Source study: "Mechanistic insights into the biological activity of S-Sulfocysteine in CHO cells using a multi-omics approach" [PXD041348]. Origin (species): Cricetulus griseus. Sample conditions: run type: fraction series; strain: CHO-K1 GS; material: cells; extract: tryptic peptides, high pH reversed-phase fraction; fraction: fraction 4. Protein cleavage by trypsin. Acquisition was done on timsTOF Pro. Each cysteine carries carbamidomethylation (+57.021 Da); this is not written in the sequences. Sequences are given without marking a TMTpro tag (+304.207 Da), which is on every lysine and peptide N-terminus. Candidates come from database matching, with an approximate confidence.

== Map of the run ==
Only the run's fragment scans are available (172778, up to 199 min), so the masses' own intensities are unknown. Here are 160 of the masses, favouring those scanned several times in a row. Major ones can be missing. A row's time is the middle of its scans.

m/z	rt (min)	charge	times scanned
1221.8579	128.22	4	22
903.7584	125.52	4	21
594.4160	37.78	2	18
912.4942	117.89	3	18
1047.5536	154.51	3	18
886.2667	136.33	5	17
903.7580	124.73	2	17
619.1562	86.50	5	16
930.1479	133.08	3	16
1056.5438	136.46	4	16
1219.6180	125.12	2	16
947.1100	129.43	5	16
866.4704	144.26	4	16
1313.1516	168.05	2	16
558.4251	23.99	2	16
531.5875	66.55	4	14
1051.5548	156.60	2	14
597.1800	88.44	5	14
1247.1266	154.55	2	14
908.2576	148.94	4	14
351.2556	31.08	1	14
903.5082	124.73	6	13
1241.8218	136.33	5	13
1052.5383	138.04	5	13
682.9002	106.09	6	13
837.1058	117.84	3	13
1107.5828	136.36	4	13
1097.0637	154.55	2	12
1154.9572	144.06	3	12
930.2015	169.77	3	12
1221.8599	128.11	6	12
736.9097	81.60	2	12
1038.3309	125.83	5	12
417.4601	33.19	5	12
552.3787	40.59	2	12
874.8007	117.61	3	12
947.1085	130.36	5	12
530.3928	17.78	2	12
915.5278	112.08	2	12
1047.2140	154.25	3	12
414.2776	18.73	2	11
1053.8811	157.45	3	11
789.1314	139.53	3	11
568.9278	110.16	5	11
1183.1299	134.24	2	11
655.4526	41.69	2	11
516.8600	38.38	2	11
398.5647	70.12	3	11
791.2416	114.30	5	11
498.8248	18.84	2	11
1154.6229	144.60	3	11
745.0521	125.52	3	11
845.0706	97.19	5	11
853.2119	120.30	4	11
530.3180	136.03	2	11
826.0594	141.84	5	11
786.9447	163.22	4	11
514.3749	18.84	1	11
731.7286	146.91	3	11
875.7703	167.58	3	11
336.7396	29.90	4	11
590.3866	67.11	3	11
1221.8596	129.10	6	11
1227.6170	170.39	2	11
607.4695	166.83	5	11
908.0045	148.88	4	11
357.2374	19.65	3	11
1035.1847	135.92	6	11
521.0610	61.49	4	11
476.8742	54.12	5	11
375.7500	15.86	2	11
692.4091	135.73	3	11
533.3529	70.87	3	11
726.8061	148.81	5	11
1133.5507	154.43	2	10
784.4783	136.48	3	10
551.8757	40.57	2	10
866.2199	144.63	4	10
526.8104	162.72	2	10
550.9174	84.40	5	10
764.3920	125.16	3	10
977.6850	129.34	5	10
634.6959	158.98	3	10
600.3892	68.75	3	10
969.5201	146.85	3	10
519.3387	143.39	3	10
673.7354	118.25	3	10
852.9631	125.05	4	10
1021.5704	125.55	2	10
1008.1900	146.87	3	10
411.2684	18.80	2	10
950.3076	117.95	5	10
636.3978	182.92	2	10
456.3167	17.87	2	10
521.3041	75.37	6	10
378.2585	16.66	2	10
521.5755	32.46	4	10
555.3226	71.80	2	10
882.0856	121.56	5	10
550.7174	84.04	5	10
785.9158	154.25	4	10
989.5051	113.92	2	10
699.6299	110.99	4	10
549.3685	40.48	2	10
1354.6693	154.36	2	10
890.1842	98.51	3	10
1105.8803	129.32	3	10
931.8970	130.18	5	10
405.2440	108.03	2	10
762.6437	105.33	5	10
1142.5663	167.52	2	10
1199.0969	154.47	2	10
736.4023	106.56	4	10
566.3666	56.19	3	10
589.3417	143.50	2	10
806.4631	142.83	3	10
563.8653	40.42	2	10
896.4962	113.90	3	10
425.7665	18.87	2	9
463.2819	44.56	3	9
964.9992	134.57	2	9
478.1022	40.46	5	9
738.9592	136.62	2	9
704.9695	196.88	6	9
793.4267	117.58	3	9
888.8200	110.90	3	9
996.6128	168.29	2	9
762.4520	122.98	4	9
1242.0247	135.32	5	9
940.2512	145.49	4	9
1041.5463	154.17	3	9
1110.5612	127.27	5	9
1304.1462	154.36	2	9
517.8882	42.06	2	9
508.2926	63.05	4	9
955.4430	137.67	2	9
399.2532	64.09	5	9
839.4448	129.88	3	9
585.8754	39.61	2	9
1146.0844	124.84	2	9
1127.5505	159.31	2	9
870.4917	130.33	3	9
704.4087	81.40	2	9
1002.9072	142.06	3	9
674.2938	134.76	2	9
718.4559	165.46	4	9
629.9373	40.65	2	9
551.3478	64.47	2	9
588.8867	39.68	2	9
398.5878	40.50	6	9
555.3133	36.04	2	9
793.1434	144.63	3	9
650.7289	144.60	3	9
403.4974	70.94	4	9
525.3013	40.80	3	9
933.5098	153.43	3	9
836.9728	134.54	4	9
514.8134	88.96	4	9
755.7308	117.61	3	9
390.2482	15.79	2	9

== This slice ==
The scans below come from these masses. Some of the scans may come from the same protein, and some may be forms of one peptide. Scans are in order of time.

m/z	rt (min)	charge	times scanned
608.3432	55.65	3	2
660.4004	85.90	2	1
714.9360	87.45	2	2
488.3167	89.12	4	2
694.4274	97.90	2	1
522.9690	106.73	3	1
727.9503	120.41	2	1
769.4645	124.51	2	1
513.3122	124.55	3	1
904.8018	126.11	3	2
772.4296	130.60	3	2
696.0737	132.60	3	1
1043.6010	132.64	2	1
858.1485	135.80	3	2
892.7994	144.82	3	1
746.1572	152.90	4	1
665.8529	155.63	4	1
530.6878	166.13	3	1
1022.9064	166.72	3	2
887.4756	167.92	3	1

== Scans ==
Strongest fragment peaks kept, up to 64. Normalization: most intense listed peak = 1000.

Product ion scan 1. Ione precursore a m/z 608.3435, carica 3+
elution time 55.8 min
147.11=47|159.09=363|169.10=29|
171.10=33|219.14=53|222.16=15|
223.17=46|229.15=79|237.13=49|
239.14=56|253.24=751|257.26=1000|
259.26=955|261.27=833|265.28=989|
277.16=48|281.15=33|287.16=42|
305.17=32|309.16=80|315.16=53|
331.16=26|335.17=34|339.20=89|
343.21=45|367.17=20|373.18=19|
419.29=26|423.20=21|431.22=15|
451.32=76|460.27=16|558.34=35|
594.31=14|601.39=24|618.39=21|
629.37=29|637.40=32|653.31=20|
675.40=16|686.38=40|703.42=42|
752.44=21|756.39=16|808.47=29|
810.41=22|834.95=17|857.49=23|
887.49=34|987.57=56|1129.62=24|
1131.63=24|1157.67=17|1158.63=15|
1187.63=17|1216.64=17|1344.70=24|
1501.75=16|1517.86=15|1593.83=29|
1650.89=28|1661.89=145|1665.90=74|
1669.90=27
Fragment matches: 159.09 (imm W), 339.20 (y3-NH3++), 343.21 (b5-H2O++), 451.32 (y1), 558.34 (b3-NH3), 629.37 (b4-NH3), 637.40 (y2), 703.42 (b5), 808.47 (y5), 857.49 (b7), 1129.62 (b11), 1344.70 (y13-H2O)
Sequence: RGGAGPGGTGGGWK (confidence 90%)

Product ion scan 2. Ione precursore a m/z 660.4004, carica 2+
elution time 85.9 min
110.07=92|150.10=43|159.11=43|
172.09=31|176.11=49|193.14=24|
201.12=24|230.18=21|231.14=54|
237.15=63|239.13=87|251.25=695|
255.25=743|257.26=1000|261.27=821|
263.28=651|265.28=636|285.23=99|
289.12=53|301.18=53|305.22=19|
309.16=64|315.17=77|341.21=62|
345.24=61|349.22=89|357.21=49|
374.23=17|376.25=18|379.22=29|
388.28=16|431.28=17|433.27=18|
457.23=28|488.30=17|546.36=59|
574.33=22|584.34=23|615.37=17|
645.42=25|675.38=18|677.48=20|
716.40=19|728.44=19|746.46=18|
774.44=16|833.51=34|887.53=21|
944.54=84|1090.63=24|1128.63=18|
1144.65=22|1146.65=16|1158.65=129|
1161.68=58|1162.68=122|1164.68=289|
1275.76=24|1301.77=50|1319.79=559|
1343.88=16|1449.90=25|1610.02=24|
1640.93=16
Fragment matches: 376.25 (b1), 433.27 (b2), 546.36 (b3), 574.33 (y5), 645.42 (b4), 675.38 (y6), 746.46 (b5), 774.44 (y7), 833.51 (b6), 887.53 (y8), 944.54 (y9), 1319.79 (precursor)
Sequence: AGIVTSLQAR (confidence 90%)

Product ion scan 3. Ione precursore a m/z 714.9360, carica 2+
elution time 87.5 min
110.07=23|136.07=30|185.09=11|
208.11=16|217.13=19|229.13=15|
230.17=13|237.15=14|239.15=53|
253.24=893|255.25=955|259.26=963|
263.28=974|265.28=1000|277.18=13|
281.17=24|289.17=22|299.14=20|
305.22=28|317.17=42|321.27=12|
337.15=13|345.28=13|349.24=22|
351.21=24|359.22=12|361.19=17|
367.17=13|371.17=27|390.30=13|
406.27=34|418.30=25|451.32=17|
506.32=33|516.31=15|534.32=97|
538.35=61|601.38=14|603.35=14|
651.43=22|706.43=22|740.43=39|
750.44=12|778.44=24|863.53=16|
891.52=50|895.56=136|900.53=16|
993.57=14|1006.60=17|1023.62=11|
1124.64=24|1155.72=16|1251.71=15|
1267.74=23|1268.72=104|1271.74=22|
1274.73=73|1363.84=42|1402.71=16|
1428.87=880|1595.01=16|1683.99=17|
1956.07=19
Fragment matches: 451.32 (y1), 506.32 (a2), 516.31 (b2-H2O), 534.32 (b2), 538.35 (y2), 651.43 (y3), 706.43 (precursor-NH3++), 750.44 (a4), 778.44 (b4), 863.53 (a5), 891.52 (b5), 895.56 (y5), 1023.62 (y6), 1428.87 (precursor)
Sequence: TQPFISK (confidence 90%)

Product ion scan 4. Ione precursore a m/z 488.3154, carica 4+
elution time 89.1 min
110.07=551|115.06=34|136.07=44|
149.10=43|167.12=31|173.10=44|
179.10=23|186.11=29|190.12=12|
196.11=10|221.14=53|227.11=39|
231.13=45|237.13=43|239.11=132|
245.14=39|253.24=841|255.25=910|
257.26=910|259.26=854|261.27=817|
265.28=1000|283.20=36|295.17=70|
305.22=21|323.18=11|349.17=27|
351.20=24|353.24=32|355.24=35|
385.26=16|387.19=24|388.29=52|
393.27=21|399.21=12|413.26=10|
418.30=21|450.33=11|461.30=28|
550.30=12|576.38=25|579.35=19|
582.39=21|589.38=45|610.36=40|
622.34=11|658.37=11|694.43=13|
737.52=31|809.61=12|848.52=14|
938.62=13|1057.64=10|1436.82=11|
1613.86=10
Fragment matches: nothing assigned
Sequence: unknown

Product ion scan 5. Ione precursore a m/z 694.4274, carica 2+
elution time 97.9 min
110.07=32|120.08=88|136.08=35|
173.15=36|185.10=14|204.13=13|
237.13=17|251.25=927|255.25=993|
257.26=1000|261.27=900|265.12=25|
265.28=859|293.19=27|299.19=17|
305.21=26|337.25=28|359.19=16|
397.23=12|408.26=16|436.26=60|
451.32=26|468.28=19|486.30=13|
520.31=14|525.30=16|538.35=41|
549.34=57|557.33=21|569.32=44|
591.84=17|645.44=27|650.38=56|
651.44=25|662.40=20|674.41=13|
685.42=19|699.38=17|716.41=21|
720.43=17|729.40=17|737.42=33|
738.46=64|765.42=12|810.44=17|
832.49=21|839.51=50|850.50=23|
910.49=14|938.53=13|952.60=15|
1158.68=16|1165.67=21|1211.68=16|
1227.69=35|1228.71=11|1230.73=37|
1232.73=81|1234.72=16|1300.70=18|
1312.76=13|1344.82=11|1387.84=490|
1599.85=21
Fragment matches: 305.21 (intact tag), 408.26 (a1), 436.26 (b1), 451.32 (y1), 538.35 (y2), 549.34 (b2), 650.38 (b3), 651.44 (y3), 685.42 (precursor-H2O++), 737.42 (b4), 738.46 (y4), 832.49 (b5-H2O), 839.51 (y5), 850.50 (b5), 952.60 (y6), 1387.84 (precursor)
Sequence: MITSLSK (confidence 90%)

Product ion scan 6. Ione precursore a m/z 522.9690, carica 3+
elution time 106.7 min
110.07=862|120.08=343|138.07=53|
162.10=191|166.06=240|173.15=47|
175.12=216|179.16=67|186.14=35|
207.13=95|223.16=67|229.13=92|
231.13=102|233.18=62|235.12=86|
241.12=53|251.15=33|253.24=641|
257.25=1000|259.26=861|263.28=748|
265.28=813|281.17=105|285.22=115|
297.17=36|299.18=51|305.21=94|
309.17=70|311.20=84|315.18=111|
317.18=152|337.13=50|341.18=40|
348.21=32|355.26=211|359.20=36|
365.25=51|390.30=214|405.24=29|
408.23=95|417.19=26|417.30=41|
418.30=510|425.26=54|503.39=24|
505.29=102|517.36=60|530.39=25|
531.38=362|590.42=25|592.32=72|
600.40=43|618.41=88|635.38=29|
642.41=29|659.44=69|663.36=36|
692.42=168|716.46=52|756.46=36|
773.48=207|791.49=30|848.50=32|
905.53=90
Fragment matches: 120.08 (imm F), 175.12 (y1), 305.21 (intact tag), 390.30 (a1), 418.30 (b1), 503.39 (a2), 531.38 (b2), 590.42 (a3), 592.32 (y5), 600.40 (b3-H2O), 618.41 (b3), 663.36 (y6)
Sequence: LLSASQAFAAQR (confidence 98%)
Another precursor seems to contribute: ILQGGVGIPHIR [z=3] - 425.26 (y3), 659.44 (b3), 692.42 (y6), 716.46 (b4), 773.48 (b5), 791.49 (y7), 848.50 (y8), 905.53 (y9)

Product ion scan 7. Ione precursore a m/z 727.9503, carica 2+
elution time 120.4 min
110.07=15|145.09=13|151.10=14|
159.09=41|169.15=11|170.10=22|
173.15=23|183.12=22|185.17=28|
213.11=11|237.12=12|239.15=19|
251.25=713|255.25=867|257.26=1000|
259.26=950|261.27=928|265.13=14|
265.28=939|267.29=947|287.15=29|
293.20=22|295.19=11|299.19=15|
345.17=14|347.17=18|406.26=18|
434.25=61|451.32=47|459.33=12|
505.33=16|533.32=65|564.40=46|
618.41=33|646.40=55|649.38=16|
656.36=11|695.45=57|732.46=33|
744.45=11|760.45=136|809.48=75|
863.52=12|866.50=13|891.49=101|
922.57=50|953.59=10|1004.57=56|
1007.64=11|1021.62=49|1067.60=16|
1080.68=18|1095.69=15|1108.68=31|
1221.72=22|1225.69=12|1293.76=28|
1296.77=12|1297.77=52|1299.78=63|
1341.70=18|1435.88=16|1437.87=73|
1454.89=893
Fragment matches: 406.26 (a1), 434.25 (b1), 451.32 (y1), 505.33 (a2), 533.32 (b2), 564.40 (y2), 618.41 (a3), 646.40 (b3), 695.45 (y3), 732.46 (a4), 760.45 (b4), 809.48 (y4), 891.49 (b5), 922.57 (y5), 1004.57 (b6), 1021.62 (y6), 1454.89 (precursor)
Sequence: EVLNMLK (confidence 90%)

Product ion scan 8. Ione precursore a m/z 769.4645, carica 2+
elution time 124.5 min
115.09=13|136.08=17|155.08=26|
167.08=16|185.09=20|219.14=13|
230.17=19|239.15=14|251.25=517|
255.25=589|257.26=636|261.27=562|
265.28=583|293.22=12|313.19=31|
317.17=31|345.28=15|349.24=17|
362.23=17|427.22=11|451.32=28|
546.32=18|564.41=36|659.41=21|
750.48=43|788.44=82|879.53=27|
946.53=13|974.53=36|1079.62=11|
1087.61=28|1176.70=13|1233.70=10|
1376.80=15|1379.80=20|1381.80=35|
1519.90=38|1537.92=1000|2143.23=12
Fragment matches: 362.23 (b1), 451.32 (y1), 546.32 (b3), 564.41 (y2), 659.41 (b4), 750.48 (y3), 788.44 (b5), 879.53 (y4), 946.53 (a6), 974.53 (b6), 1087.61 (b7), 1176.70 (y7), 1537.92 (precursor)
Sequence: GPSLEWLK (confidence 90%)

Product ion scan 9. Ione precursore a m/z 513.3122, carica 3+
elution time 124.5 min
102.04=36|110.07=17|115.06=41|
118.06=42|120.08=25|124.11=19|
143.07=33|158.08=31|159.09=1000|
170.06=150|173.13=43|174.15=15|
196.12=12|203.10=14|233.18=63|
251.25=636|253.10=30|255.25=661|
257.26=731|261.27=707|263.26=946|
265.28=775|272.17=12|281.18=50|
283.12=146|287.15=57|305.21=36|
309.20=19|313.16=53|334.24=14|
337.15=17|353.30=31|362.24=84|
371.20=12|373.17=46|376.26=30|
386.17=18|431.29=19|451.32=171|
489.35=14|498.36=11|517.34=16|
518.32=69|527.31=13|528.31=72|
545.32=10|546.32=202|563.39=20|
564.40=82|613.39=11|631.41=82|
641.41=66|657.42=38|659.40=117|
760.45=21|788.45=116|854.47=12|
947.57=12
The same neutral mass as scan 8, at another charge and at about the same time. Shared peaks include that scan's b1, b3, b4, b5, y1 and y2.
Fragment matches: 159.09 (imm W), 305.21 (intact tag), 334.24 (a1), 362.24 (b1), 431.29 (a2), 451.32 (y1), 518.32 (a3), 528.31 (b3-H2O), 546.32 (b3), 564.40 (y2), 631.41 (a4), 659.40 (b4), 760.45 (a5), 788.45 (b5)
Sequence: GPSLEWLK (confidence 99%)

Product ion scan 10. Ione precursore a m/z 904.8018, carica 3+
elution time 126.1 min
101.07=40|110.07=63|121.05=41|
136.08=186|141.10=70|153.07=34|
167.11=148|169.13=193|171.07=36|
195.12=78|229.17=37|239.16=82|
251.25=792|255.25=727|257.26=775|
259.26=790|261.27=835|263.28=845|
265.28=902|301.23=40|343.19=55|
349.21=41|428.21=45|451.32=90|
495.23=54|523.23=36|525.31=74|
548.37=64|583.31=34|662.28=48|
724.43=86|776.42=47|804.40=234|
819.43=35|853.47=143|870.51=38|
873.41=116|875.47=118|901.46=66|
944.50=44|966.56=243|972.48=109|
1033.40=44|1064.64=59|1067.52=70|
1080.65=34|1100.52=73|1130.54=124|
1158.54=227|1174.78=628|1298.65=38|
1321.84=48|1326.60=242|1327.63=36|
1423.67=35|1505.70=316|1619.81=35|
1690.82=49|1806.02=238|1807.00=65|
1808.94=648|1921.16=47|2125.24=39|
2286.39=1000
Fragment matches: 101.07 (imm Q), 136.08 (imm Y), 451.32 (y1), 724.43 (y3), 853.47 (y4), 873.41 (b5), 966.56 (y5), 972.48 (b6), 1100.52 (b7), 1505.70 (b11)
Sequence: GYCSTVQYGNAQIIECLK (confidence 90%)

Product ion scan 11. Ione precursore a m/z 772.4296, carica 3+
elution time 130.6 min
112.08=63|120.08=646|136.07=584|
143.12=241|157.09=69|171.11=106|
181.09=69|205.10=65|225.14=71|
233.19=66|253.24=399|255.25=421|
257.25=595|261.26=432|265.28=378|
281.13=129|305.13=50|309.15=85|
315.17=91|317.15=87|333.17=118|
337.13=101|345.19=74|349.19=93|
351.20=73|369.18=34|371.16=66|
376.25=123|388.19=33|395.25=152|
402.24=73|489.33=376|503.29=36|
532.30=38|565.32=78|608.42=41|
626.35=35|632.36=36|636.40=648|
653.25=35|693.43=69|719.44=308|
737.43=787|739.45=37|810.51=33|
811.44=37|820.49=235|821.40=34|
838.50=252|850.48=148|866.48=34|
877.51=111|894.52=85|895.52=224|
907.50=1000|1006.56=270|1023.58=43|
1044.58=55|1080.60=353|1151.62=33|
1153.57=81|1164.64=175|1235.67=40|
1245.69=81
Fragment matches: 120.08 (imm F), 136.07 (imm Y), 143.12 (internal-AV-CO), 171.11 (internal-AV), 376.25 (b1), 402.24 (y3), 489.33 (b2), 608.42 (a3), 636.40 (b3), 719.44 (b4-H2O), 820.49 (b5-H2O), 838.50 (b5), 850.48 (y7), 877.51 (b6-H2O), 895.52 (b6), 907.50 (y8), 1006.56 (y9), 1023.58 (b7), 1080.60 (b8), 1151.62 (b9), 1164.64 (y11), 1235.67 (y12)
Sequence: AIFTTGQGASAVGLTAYVQR (confidence 99%)

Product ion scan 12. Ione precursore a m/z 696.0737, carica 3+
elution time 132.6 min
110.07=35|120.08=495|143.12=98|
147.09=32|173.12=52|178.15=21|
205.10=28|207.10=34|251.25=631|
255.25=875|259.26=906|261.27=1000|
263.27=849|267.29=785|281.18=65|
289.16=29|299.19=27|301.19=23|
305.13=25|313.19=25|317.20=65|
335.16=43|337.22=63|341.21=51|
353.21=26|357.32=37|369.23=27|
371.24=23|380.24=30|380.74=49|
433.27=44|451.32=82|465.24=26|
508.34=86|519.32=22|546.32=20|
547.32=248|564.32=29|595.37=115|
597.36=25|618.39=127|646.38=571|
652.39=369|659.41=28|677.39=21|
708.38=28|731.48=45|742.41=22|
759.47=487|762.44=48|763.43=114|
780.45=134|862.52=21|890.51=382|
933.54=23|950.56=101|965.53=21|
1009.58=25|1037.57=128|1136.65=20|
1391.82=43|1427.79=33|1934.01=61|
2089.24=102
Fragment matches: 120.08 (imm F), 433.27 (b1), 451.32 (y1), 508.34 (y2), 519.32 (a2), 547.32 (b2), 595.37 (y3), 618.39 (a3), 646.38 (b3), 652.39 (y4), 731.48 (a4), 759.47 (b4), 762.44 (y5-H2O), 763.43 (y5-NH3), 780.45 (y5), 862.52 (a5), 890.51 (b5), 950.56 (y7), 1009.58 (a6), 1037.57 (b6), 1136.65 (b7)
Sequence: QNVIMFVGLQGSGK (confidence 99%)

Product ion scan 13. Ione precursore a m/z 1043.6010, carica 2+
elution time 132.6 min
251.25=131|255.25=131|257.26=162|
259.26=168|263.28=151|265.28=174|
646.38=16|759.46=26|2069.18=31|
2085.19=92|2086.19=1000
Fragment matches: 646.38 (b3), 759.46 (b4), 2086.19 (precursor)
Sequence: QNVIMFVGLQGSGK (confidence 60%); something else (confidence 40%)

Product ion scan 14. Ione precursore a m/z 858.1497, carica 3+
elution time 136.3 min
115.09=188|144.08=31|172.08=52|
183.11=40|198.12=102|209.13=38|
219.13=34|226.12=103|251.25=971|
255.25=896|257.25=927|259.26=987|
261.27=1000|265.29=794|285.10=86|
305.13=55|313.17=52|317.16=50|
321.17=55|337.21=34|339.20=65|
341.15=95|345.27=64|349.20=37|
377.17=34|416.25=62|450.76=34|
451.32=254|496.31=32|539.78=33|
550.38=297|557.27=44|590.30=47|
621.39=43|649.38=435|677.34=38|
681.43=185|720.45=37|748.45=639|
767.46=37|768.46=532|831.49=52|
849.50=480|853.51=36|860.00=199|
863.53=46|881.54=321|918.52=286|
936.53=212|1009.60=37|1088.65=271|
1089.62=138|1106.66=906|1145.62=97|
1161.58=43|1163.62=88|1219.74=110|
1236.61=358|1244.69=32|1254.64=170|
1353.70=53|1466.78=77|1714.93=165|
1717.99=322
Fragment matches: 198.12 (internal-PQ-CO), 226.12 (internal-PQ), 339.20 (internal-LPQ), 451.32 (y1), 550.38 (y2), 557.27 (internal-PQLSM), 621.39 (a4), 649.38 (b4), 681.43 (y3), 748.45 (b5), 768.46 (y4), 831.49 (b6-H2O), 849.50 (b6), 863.53 (y5-H2O), 881.54 (y5), 918.52 (b7-H2O), 936.53 (b7), 1009.60 (y6), 1088.65 (y7-H2O), 1089.62 (y7-NH3), 1106.66 (y7), 1219.74 (y8), 1236.61 (b10-H2O), 1254.64 (b10), 1353.70 (b11), 1466.78 (b12)
Sequence: TSGVVTSCTGVLPQLSMVK (confidence 99%)

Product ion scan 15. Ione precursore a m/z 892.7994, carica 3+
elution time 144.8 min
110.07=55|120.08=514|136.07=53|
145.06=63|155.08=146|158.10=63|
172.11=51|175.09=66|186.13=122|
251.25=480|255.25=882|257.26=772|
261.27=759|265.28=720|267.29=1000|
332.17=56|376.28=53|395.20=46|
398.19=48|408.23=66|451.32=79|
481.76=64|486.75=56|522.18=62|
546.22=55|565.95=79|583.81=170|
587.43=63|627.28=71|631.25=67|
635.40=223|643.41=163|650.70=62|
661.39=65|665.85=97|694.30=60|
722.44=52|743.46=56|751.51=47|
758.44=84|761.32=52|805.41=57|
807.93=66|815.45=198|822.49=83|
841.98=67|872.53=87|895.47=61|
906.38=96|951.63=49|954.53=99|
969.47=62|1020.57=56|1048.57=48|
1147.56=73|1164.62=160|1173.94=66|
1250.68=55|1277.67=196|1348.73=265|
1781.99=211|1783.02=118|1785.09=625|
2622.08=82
Fragment matches: 120.08 (imm F), 376.28 (a1), 451.32 (y1), 635.40 (y3), 643.41 (b4), 722.44 (y4), 758.44 (b5), 805.41 (y12-H2O++), 815.45 (b6), 954.53 (y6), 1164.62 (y8-NH3), 1277.67 (b10), 1348.73 (b11)
Sequence: VAPADGFSDLAM(ox)QVMTSPSK (confidence 90%)

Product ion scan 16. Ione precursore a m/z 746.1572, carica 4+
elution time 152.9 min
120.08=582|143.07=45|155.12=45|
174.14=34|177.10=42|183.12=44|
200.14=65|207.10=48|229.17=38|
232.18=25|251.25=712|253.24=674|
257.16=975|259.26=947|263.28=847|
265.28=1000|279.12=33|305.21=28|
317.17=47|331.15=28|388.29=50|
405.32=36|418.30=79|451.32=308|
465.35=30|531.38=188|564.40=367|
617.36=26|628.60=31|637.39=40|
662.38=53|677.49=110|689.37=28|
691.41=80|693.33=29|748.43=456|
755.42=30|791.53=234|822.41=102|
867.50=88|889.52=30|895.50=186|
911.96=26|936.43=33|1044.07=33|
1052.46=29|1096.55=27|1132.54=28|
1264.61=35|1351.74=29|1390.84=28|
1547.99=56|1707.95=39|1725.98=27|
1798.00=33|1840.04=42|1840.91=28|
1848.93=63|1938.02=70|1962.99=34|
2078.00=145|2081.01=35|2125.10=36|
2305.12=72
Fragment matches: 120.08 (imm F), 305.21 (intact tag), 418.30 (b1), 451.32 (y1), 531.38 (b2), 564.40 (y2), 662.38 (internal-KND), 677.49 (y3), 691.41 (b3), 748.43 (b4), 791.53 (y4), 822.41 (internal-DCKN), 867.50 (a5), 895.50 (b5), 1044.07 (y12++), 1547.99 (y8-H2O), 1848.93 (b10), 1962.99 (b11), 2078.00 (b12), 2305.12 (b14)
Sequence: LICGFMDDCKNDINLLK (confidence 99%)

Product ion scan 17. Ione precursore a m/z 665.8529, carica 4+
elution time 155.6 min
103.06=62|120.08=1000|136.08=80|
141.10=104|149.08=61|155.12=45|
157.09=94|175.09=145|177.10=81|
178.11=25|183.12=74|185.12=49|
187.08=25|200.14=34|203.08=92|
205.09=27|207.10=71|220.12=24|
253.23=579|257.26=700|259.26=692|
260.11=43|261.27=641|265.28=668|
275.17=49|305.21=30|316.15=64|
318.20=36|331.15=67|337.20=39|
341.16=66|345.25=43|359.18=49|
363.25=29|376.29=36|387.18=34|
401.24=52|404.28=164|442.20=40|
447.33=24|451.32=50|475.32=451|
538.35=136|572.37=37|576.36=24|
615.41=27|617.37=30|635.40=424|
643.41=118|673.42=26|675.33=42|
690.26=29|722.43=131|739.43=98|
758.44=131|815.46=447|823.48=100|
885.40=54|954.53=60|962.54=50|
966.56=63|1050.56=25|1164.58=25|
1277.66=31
Compared with scan 15, this peptide measures about 15.99 Da lighter. The peaks in common include scan 15's b4, b5, b6, b10, y1, y3, y4 and y6.
Fragment matches: 120.08 (imm F), 305.21 (intact tag), 316.15 (internal-SDL), 318.20 (y3++), 376.29 (a1), 404.28 (b1), 451.32 (y1), 475.32 (b2), 538.35 (y2), 572.37 (b3), 615.41 (a4), 635.40 (y3), 643.41 (b4), 722.43 (y4), 758.44 (b5), 815.46 (b6), 823.48 (y5), 954.53 (y6), 962.54 (b7), 1164.58 (b9), 1277.66 (b10)
Sequence: VAPADGFSDLAMQVMTSPSK (confidence 99%)

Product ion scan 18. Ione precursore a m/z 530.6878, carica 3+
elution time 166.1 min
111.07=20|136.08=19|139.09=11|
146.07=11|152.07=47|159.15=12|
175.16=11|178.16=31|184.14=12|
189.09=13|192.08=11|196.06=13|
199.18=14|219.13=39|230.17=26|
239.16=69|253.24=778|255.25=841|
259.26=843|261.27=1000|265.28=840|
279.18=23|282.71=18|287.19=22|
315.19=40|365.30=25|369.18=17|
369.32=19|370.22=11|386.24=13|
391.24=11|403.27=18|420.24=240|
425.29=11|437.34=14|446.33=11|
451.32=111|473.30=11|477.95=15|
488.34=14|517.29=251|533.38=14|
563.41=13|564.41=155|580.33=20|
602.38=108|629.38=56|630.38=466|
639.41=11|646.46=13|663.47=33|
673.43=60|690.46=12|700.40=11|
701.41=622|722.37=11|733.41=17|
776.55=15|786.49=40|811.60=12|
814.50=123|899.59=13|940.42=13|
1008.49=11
Fragment matches: 282.71 (y2++), 420.24 (b1), 451.32 (y1), 517.29 (b2), 564.41 (y2), 602.38 (a3), 630.38 (b3), 663.47 (y3), 701.41 (b4), 776.55 (y4), 814.50 (b5)
Sequence: DPLALLVLK (confidence 99%)

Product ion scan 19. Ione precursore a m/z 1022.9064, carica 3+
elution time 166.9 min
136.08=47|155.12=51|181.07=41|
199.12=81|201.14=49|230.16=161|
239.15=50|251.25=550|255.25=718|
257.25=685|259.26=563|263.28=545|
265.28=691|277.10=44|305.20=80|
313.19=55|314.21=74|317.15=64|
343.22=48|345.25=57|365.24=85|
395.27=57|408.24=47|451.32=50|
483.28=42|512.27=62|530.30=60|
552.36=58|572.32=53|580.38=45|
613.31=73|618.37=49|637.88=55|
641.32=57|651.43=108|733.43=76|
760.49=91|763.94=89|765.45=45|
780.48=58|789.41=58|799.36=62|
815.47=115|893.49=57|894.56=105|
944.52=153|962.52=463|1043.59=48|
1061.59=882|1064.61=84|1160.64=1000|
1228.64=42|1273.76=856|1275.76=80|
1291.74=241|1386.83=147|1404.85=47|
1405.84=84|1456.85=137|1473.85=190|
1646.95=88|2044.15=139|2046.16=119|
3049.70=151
Fragment matches: 136.08 (imm Y), 451.32 (y1), 552.36 (y2), 651.43 (y3), 733.43 (y8-H2O++), 780.48 (y4), 944.52 (b7-H2O), 962.52 (b7), 1043.59 (b8-H2O), 1061.59 (b8)
Sequence: EGDVGSLVYVMEDGKVEVTK (confidence 90%)

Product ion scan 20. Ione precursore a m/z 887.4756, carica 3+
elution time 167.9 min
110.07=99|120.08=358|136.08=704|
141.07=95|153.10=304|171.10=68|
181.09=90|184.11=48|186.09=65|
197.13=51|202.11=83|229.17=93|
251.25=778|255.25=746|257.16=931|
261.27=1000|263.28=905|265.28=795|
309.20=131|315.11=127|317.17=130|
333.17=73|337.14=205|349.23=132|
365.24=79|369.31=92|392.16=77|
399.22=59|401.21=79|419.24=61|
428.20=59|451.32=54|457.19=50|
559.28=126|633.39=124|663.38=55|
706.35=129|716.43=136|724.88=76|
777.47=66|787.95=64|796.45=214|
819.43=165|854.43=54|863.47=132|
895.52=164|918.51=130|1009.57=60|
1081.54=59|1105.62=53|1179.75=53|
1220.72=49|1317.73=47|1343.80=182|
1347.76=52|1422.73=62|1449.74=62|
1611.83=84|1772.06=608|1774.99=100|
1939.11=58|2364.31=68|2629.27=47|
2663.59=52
Fragment matches: 120.08 (imm F), 136.08 (imm Y), 392.16 (internal-PMY), 559.28 (y5), 633.39 (b3), 706.35 (y6), 796.45 (b4), 819.43 (y7), 895.52 (b5), 918.51 (y8), 1009.57 (b6), 1317.73 (b10-H2O), 1422.73 (y12), 1449.74 (b11-NH3), 1611.83 (b12-H2O)
Sequence: LQSYVNAGTPMYLVIFPEGTR (confidence 90%)

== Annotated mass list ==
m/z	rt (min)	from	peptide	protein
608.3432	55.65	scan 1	RGGAGPGGTGGGWK	GLG1
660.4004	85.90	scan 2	AGIVTSLQAR	Mcm2
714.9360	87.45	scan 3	TQPFISK	Srp54
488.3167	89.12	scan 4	no label	-
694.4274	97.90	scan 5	MITSLSK	Mcm2
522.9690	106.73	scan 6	LLSASQAFAAQR	Agpat5
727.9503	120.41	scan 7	EVLNMLK	GLG1
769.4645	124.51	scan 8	GPSLEWLK	Ndufa3
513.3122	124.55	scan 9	GPSLEWLK	Ndufa3
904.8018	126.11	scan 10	GYCSTVQYGNAQIIECLK	GLG1
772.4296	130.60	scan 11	AIFTTGQGASAVGLTAYVQR	Mcm2
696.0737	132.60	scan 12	QNVIMFVGLQGSGK	Srp54
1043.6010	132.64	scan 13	QNVIMFVGLQGSGK (uncertain)	Srp54, if the peptide is right
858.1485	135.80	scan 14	TSGVVTSCTGVLPQLSMVK	Mcm2
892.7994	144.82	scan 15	VAPADGFSDLAM(ox)QVMTSPSK	GLG1
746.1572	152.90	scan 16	LICGFMDDCKNDINLLK	GLG1
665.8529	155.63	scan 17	VAPADGFSDLAMQVMTSPSK	GLG1
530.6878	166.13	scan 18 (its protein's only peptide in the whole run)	DPLALLVLK	Absent in melanoma 2 (G3H811) (rests on one peptide)
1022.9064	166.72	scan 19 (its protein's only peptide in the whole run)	EGDVGSLVYVMEDGKVEVTK	Prkg1 (rests on one peptide)
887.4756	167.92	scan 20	LQSYVNAGTPMYLVIFPEGTR	Agpat5

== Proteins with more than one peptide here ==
- Scans 1, 7, 10, 15, 16 and 17: 5 peptides of Golgi apparatus protein 1 (GLG1, Q9Z1E9). These scans cover residues 79-92, 214-230, 813-830, 1030-1036 and 1106-1125 of its 1160 residues.
- Scans 2, 5, 11 and 14: 4 peptides of DNA replication licensing factor MCM2 (Mcm2, G3H7V9). These scans cover residues 309-327, 464-470, 544-563 and 615-624 of its 905 residues.
- Scans 3 and 12: 2 peptides of Signal recognition particle 54 kDa protein (Srp54, A0A9J7JYH7). These scans cover residues 101-114 and 287-293 of its 575 residues. Scan 13 may belong here too.
- Scans 6 and 20: 2 peptides of 1-acyl-sn-glycerol-3-phosphate acyltransferase epsilon isoform X3 (Agpat5, A0A8C2MM23). These scans cover residues 156-176 and 184-195 of its 365 residues.